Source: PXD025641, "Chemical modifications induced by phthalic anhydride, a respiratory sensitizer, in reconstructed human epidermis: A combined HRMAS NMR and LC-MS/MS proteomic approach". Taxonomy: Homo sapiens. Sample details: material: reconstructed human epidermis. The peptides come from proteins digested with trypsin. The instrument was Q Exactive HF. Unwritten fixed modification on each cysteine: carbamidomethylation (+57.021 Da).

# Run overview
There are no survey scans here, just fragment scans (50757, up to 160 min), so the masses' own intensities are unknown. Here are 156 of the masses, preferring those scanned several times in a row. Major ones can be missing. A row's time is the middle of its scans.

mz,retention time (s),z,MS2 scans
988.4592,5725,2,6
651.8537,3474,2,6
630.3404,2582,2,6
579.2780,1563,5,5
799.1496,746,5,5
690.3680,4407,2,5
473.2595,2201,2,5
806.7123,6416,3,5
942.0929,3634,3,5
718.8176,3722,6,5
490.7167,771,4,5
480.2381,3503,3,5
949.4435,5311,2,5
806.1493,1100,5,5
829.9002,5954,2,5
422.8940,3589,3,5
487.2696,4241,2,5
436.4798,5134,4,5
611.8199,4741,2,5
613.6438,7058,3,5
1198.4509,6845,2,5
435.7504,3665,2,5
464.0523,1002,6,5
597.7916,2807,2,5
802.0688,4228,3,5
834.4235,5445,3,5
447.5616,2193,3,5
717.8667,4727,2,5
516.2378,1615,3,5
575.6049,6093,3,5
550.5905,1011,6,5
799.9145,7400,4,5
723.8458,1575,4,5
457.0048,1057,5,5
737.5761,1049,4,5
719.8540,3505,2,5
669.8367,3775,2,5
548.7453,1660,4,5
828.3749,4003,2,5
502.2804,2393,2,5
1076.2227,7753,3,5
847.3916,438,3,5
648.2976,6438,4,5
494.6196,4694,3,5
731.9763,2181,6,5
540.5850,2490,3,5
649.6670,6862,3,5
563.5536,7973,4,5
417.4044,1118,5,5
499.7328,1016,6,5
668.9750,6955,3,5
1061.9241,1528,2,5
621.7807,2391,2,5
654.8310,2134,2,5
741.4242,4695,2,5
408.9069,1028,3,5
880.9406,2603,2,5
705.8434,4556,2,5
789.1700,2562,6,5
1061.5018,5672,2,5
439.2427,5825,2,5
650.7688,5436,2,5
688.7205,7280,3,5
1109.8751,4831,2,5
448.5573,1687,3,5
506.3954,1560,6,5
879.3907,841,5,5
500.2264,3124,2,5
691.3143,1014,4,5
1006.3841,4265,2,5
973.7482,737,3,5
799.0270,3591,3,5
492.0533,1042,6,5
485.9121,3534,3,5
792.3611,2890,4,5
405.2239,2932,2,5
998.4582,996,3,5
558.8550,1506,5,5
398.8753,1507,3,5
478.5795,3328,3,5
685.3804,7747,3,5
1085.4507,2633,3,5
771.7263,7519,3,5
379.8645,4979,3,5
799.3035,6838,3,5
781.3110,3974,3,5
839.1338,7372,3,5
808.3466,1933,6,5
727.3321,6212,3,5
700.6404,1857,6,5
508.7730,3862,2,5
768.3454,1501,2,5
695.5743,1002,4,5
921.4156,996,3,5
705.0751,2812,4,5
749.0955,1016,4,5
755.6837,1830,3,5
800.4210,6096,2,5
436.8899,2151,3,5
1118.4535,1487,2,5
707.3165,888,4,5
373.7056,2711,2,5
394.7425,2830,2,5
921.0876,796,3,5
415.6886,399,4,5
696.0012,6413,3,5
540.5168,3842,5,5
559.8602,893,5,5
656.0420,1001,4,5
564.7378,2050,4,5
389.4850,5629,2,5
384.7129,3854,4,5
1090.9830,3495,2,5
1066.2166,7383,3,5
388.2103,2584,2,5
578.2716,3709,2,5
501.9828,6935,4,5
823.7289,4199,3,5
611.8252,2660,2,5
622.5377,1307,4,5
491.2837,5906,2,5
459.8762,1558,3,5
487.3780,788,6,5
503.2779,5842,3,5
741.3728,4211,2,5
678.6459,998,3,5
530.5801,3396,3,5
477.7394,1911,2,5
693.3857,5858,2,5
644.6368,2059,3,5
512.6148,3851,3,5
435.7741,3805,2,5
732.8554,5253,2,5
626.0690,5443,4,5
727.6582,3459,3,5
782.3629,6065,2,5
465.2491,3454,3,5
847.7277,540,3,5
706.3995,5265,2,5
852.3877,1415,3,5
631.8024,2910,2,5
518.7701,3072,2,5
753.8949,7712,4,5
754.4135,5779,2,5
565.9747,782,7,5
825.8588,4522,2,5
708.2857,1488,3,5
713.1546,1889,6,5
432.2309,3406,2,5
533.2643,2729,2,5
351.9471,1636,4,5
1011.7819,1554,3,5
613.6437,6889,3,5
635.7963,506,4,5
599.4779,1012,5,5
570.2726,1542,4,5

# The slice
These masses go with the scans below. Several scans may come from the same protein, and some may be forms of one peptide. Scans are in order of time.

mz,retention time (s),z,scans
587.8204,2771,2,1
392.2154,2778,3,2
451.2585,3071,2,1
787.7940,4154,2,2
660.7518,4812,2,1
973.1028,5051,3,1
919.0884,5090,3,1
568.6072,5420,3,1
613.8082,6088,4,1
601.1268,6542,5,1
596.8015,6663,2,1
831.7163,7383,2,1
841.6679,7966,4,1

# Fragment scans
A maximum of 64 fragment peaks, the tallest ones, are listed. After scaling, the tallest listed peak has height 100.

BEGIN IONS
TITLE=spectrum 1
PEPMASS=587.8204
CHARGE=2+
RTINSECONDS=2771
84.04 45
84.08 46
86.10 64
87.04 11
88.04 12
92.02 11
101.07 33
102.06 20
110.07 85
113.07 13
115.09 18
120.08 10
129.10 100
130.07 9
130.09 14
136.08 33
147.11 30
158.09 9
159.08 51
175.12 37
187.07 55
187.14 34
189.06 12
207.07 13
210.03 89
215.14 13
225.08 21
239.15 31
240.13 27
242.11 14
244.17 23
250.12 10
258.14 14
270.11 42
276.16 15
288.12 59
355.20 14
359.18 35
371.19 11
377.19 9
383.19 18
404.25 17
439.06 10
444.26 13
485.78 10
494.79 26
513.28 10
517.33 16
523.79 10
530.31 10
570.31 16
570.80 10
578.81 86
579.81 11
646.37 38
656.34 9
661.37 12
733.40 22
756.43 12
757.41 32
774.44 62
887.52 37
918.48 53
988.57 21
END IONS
Identified fragments: 84.04 = immonium E-H2O; 84.08 = immonium K-NH3; 86.10 = immonium L/I; 88.04 = a(1); 101.07 = immonium Q; 102.06 = immonium E; 129.10 = y(1)-H2O; 130.09 = y(1)-NH3; 147.11 = y(1); 159.08 = a(2); 187.07 = b(2); 187.14 = int TI-CO; 215.14 = int TI; 258.14 = y(2)-H2O; 270.11 = b(3)-H2O; 276.16 = y(2); 288.12 = b(3); 371.19 = int IQE; 383.19 = b(4)-H2O; 404.25 = y(3); 444.26 = y(7)++; 485.78 = y(8)-H2O++; 494.79 = y(8)++; 517.33 = y(4); 530.31 = y(9)++; 578.81 = precursor-H2O++; 646.37 = y(5); 756.43 = y(6)-H2O; 757.41 = y(6)-NH3; 774.44 = y(6); 887.52 = y(7); 988.57 = y(8)
Putative peptide: DATIQELKEK, 99%
Source protein: Tuftelin (TUFT1, Q9NNX1)

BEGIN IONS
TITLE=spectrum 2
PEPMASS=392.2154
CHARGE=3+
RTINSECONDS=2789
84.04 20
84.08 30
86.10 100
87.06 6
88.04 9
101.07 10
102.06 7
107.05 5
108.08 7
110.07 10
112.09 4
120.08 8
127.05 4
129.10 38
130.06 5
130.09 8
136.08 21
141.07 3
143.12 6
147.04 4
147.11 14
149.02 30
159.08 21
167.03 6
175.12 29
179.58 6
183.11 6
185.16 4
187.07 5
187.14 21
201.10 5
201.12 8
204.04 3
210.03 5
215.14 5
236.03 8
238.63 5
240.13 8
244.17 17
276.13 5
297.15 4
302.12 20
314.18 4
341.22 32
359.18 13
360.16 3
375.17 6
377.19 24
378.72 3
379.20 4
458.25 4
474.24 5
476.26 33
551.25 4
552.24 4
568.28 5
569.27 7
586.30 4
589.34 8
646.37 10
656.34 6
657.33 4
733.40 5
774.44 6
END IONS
The same neutral mass as scan 1, in a different charge state and at about the same time. The peaks in common include scan 1's b(2), y(1), y(5) and y(6).
Identified fragments: 84.04 = immonium E-H2O; 84.08 = immonium K-NH3; 86.10 = immonium L/I; 88.04 = a(1); 101.07 = immonium Q; 102.06 = immonium E; 129.10 = y(1)-H2O; 130.09 = y(1)-NH3; 147.11 = y(1); 159.08 = a(2); 187.07 = b(2); 378.72 = y(6)-H2O++; 379.20 = y(6)-NH3++; 646.37 = y(5); 774.44 = y(6)
Putative peptide: DATIQELKEK, 90%
Source protein: Tuftelin (TUFT1, Q9NNX1)

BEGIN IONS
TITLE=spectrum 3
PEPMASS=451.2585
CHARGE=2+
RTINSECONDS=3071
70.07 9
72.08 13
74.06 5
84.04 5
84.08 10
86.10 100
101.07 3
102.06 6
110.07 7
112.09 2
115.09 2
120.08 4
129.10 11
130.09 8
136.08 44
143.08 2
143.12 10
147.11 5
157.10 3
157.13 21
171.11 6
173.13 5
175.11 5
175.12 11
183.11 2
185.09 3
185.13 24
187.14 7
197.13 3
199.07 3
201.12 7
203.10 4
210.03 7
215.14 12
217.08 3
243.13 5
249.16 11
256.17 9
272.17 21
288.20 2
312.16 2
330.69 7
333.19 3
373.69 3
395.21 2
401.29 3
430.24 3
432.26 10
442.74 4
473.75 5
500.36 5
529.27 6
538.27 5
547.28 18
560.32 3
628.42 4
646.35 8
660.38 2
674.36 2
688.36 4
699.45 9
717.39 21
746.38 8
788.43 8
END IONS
Identified fragments: 72.08 = immonium V; 86.10 = immonium L/I; 112.09 = immonium R-NH3; 115.09 = int AA-CO; 143.08 = int AA; 143.12 = int AV-CO; 157.13 = a(2); 171.11 = int AV; 175.12 = y(1); 185.13 = b(2); 256.17 = b(3); 333.19 = y(3); 432.26 = y(4); 529.27 = y(5)-H2O; 547.28 = y(5); 646.35 = y(6); 717.39 = y(7); 788.43 = y(8)
Putative peptide: LAAVDVSAR, 99%
Source protein: Epiplakin (EPPK1, P58107)

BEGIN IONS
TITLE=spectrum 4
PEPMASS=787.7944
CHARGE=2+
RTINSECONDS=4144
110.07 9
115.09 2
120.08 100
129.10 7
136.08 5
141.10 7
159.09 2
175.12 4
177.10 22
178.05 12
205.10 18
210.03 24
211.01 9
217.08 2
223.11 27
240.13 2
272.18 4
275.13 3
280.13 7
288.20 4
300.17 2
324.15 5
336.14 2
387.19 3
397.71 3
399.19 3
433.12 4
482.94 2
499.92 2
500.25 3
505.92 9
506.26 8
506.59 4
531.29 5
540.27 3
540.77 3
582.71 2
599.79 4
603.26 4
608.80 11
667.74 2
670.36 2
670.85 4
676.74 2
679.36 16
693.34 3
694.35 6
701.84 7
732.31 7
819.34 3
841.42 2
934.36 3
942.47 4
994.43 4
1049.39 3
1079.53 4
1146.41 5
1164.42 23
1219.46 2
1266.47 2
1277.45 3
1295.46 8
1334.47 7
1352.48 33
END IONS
Identified fragments: none
Putative peptide: no confident match

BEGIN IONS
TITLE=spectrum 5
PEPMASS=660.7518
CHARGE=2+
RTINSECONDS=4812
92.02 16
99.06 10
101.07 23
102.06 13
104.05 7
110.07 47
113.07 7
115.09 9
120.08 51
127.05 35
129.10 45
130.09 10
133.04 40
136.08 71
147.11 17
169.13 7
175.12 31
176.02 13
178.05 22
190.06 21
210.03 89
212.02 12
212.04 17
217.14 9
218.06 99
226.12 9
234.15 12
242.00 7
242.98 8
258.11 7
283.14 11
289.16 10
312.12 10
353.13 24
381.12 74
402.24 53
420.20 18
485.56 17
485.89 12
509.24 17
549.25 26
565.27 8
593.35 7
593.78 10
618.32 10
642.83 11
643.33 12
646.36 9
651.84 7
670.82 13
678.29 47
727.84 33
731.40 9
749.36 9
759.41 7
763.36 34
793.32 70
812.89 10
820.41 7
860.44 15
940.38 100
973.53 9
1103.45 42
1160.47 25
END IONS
Identified fragments: 102.06 = immonium E; 104.05 = immonium M; 120.08 = immonium F; 133.04 = a(1); 136.08 = immonium Y; 175.12 = y(1); 190.06 = a(2); 218.06 = b(2); 289.16 = y(2); 353.13 = a(3); 381.12 = b(3); 420.20 = y(3); 549.25 = y(4); 678.29 = y(5); 793.32 = y(6); 940.38 = y(7); 1103.45 = y(8); 1160.47 = y(9)
Putative peptide: CGYFDEEMNR, 99%
Source protein: Epiplakin (EPPK1, P58107)

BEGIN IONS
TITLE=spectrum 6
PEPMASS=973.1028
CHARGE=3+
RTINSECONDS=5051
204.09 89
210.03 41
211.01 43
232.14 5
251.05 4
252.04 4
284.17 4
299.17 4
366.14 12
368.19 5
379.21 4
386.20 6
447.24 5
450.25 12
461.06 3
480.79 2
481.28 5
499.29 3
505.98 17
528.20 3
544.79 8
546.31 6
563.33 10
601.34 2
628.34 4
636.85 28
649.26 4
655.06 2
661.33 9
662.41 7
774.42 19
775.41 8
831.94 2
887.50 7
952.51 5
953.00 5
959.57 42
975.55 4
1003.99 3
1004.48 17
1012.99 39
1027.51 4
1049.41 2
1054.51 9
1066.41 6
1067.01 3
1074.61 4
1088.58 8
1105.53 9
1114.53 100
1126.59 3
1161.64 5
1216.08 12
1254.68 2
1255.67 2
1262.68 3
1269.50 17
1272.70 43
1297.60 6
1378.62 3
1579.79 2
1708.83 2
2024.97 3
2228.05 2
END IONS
Identified fragments: 204.09 = ox HexNAc; 232.14 = y(2); 366.14 = ox HexHexNAc; 379.21 = y(3); 450.25 = y(4); 528.20 = ox Hex2HexNAc; 546.31 = y(5)-NH3; 563.33 = y(5); 649.26 = b(6); 959.57 = y(9); 1012.99 = Y0++; 1066.41 = b(10); 1074.61 = y(10); 1114.53 = Y1++; 1161.64 = y(11); 1216.08 = Y2++; 1262.68 = y(12); 2024.97 = Y0; 2228.05 = Y1
Putative peptide: SSCGKEN(HexNAc2Hex3)TSDPSLVIAFGR, 90%
Source protein: Lysosome-associated membrane glycoprotein 1 (LAMP1, P11279)

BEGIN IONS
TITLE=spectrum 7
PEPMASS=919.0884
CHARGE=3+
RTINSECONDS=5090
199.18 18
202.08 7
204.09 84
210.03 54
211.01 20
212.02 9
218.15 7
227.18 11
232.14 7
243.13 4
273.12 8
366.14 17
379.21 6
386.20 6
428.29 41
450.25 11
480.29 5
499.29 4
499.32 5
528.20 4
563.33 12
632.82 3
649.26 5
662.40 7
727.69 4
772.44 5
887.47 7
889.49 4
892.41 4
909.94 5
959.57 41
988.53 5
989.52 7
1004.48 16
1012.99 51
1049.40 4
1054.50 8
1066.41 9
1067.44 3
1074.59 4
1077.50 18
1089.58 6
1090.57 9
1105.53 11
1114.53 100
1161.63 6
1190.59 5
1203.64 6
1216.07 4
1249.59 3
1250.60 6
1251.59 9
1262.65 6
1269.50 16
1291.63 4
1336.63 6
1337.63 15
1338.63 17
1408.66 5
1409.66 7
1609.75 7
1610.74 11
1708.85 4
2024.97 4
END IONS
Identified fragments: 204.09 = ox HexNAc; 232.14 = y(2); 366.14 = ox HexHexNAc; 379.21 = y(3); 450.25 = y(4); 480.29 = y(9)++; 528.20 = ox Hex2HexNAc; 563.33 = y(5); 649.26 = b(6); 662.40 = y(6); 959.57 = y(9); 1012.99 = Y0++; 1066.41 = b(10); 1074.59 = y(10); 1114.53 = Y1++; 1161.63 = y(11); 1216.07 = Y2++; 2024.97 = Y0
Putative peptide: SSCGKEN(HexNAc2Hex2)TSDPSLVIAFGR, 90%
Source protein: Lysosome-associated membrane glycoprotein 1 (LAMP1, P11279)

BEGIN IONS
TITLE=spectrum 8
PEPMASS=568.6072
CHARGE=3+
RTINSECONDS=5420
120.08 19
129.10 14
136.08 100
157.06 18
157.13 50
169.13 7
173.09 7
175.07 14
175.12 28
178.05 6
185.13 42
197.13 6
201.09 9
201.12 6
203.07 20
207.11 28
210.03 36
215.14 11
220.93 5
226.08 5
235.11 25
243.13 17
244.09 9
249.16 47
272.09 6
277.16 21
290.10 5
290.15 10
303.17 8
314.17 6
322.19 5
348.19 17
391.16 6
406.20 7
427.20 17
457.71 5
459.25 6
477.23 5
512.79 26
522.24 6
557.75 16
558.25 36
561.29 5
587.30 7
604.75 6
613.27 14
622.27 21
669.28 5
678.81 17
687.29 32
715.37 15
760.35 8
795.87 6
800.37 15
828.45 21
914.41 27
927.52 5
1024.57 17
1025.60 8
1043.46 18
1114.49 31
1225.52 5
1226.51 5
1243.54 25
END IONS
Identified fragments: 136.08 = immonium Y; 157.13 = a(2); 173.09 = int EA-CO; 175.12 = y(1); 185.13 = b(2); 201.09 = int EA; 207.11 = int AY-CO; 215.14 = int LE-CO; 226.08 = int EN-H2O; 235.11 = int AY; 243.13 = int LE; 244.09 = int EN; 249.16 = int YL-CO; 277.16 = int YL; 290.15 = y(2); 314.17 = int LEA; 348.19 = b(3); 406.20 = int YLE; 427.20 = y(3); 457.71 = y(7)++; 477.23 = int AYLE; 522.24 = y(8)++; 557.75 = y(9)++; 558.25 = y(4); 613.27 = y(10)-H2O++; 622.27 = y(10)++; 669.28 = y(5)-H2O; 678.81 = y(11)++; 687.29 = y(5); 760.35 = y(12)++; 795.87 = y(13)++; 800.37 = y(6); 914.41 = y(7); 1043.46 = y(8); 1114.49 = y(9); 1225.52 = y(10)-H2O; 1226.51 = y(10)-NH3; 1243.54 = y(10)
Putative peptide: IAYLEAENLEMHDR, 99%
Source protein: Tuftelin (TUFT1, Q9NNX1)

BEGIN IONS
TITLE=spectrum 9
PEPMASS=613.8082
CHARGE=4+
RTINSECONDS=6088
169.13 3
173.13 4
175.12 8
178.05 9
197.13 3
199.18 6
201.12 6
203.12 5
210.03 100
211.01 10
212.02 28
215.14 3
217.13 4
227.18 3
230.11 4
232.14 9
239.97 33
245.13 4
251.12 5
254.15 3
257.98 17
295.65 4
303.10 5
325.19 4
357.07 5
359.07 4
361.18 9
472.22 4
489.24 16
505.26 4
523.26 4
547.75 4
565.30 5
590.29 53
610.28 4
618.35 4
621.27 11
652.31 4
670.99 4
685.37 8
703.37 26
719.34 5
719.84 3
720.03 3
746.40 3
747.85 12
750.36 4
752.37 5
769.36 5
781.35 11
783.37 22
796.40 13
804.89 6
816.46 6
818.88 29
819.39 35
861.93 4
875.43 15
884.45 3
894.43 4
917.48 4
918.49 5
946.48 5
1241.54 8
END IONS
Identified fragments: 175.12 = y(1); 232.14 = y(2); 245.13 = y(4)++; 254.15 = int PVG; 295.65 = y(5)++; 325.19 = int PVGA; 361.18 = y(3); 472.22 = y(4)-NH3; 489.24 = y(4); 547.75 = b(9)++; 590.29 = y(5); 621.27 = b(10)++; 685.37 = y(6)-H2O; 703.37 = y(6); 719.34 = b(12)++; 747.85 = b(13)++; 783.37 = b(14)++; 816.46 = y(7); 818.88 = b(15)++; 819.39 = b(15)++ isotope; 875.43 = b(16)++; 1241.54 = b(10)
Putative peptide: KSAYCPYSHFPVGAALLTQEGR, 99%
Source protein: Cytidine deaminase (CDA, P32320)

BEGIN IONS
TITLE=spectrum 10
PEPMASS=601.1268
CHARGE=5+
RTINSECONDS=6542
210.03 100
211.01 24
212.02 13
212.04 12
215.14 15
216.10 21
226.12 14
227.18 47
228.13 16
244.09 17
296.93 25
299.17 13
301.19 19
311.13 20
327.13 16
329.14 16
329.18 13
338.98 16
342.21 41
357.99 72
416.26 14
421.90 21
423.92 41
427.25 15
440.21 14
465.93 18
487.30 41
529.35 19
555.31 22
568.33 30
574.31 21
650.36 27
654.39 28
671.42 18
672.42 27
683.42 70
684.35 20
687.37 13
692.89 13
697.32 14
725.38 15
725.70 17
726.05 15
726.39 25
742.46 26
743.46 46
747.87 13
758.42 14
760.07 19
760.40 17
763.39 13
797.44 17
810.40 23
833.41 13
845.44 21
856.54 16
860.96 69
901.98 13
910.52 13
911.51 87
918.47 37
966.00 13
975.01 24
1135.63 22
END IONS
Identified fragments: 216.10 = int TGG; 227.18 = b(2); 228.13 = int GGI; 299.17 = int AQV; 311.13 = int EAQ-H2O; 329.14 = int EAQ; 329.18 = int VATG; 342.21 = y(6)++; 416.26 = y(3); 427.25 = b(4); 487.30 = y(4); 555.31 = b(5); 574.31 = y(15)+++; 654.39 = b(6); 683.42 = y(6); 697.32 = int PTSHHH; 726.05 = y(20)+++; 726.39 = y(20)+++ isotope; 797.44 = y(7)-NH3; 860.96 = y(15)++; 911.51 = y(8); 918.47 = y(16)++; 966.00 = y(17)-H2O++; 975.01 = y(17)++
Putative peptide: LLEAQVATGGIIDPTSHHHLPMPVAIQR, 90%
Source protein: Epiplakin (EPPK1, P58107)

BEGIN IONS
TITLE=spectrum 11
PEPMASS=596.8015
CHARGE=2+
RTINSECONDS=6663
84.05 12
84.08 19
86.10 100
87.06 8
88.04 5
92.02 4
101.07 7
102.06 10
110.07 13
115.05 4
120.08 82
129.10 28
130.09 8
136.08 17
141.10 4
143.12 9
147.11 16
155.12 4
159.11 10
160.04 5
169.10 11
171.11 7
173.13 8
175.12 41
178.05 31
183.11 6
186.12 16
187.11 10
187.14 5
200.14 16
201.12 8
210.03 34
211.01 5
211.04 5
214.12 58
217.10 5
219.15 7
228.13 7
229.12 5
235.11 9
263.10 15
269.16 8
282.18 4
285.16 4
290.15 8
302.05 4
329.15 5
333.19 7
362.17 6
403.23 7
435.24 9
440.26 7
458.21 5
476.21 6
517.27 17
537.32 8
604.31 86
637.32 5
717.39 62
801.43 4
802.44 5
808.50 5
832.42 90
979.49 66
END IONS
Identified fragments: 86.10 = immonium L/I; 87.06 = a(2); 88.04 = immonium D; 115.05 = b(2); 120.08 = immonium F; 173.13 = int IS-CO; 175.12 = y(1); 183.11 = int IS-H2O; 186.12 = a(3); 200.14 = int NL-CO; 201.12 = int IS; 214.12 = b(3); 228.13 = int NL; 229.12 = int DI; 235.11 = int FD-CO; 263.10 = int FD; 290.15 = y(2); 362.17 = int VFD; 403.23 = y(3); 458.21 = b(5)-H2O; 476.21 = b(5); 517.27 = y(4); 604.31 = y(5); 717.39 = y(6); 832.42 = y(7); 979.49 = y(8)
Putative peptide: GGVFDISNLDR, 99%
Source protein: Creatine kinase U-type, mitochondrial (CKMT1A, P12532)

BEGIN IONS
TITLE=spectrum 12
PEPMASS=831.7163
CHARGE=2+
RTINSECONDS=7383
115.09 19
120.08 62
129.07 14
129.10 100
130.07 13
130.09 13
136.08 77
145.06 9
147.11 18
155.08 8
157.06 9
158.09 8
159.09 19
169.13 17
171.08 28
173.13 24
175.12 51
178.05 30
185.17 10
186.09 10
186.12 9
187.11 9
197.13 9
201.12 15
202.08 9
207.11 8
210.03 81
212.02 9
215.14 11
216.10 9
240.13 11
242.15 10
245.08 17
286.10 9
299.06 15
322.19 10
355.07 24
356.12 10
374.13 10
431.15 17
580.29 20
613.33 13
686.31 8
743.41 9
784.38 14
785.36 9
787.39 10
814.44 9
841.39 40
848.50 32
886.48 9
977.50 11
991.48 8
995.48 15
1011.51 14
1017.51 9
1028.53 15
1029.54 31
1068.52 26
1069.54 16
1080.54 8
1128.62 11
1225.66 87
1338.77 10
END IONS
Identified fragments: none
Putative peptide: no peptide assigned

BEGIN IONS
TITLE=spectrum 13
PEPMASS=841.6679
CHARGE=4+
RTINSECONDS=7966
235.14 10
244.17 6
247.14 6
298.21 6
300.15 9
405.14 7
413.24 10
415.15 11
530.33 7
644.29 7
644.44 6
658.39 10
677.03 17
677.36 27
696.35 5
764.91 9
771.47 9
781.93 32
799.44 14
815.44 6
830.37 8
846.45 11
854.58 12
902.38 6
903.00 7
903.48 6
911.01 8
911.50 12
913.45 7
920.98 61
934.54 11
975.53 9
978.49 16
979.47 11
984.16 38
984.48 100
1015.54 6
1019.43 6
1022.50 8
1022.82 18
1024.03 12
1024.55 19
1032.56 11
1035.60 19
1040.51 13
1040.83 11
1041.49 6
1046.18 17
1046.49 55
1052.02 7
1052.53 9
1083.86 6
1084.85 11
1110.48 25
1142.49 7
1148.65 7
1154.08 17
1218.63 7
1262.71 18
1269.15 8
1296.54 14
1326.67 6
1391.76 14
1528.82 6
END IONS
Identified fragments: 298.21 = b(3); 300.15 = int LAD; 413.24 = b(4); 415.15 = int DPSD; 530.33 = y(4); 644.29 = int PSDDTK; 658.39 = y(5); 764.91 = y(12)++; 771.47 = y(6); 815.44 = y(13)++; 920.98 = y(15)++; 934.54 = y(7); 978.49 = y(16)++; 984.16 = y(25)+++; 1022.50 = y(26)+++; 1022.82 = y(26)+++ isotope; 1035.60 = y(8); 1046.18 = y(27)+++; 1052.02 = y(17)++; 1083.86 = y(28)+++; 1148.65 = y(9); 1154.08 = y(19)++; 1262.71 = y(10); 1391.76 = y(11); 1528.82 = y(12)
Putative peptide: ILADPSDDTKGFFDPNTHENLTYLQLLER with an M+1 precursor, 60%
Source protein: Epiplakin (EPPK1, P58107), if the peptide is right

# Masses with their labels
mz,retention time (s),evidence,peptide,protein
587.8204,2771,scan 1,DATIQELKEK,TUFT1
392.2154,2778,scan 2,DATIQELKEK,TUFT1
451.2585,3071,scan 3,LAAVDVSAR,EPPK1
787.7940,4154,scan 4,unknown,-
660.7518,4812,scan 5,CGYFDEEMNR,EPPK1
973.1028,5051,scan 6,SSCGKEN(HexNAc2Hex3)TSDPSLVIAFGR,LAMP1
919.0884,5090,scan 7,SSCGKEN(HexNAc2Hex2)TSDPSLVIAFGR,LAMP1
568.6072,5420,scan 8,IAYLEAENLEMHDR,TUFT1
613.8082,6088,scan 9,KSAYCPYSHFPVGAALLTQEGR,CDA
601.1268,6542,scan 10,LLEAQVATGGIIDPTSHHHLPMPVAIQR,EPPK1
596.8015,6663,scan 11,GGVFDISNLDR,CKMT1A
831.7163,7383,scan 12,unknown,-
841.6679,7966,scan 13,ILADPSDDTKGFFDPNTHENLTYLQLLER with an M+1 precursor (uncertain),"EPPK1, if the peptide is right"

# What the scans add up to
- Scans 1, 2 and 8: 2 peptides of Tuftelin (TUFT1, Q9NNX1). These scans cover residues 320-343 of its 390 residues.
- Scans 3, 5 and 10: 3 peptides of Epiplakin (EPPK1, P58107). These scans cover residues 266-274, 1039-1066 and 1707-1716 of its 5088 residues. Scan 13 may belong here too.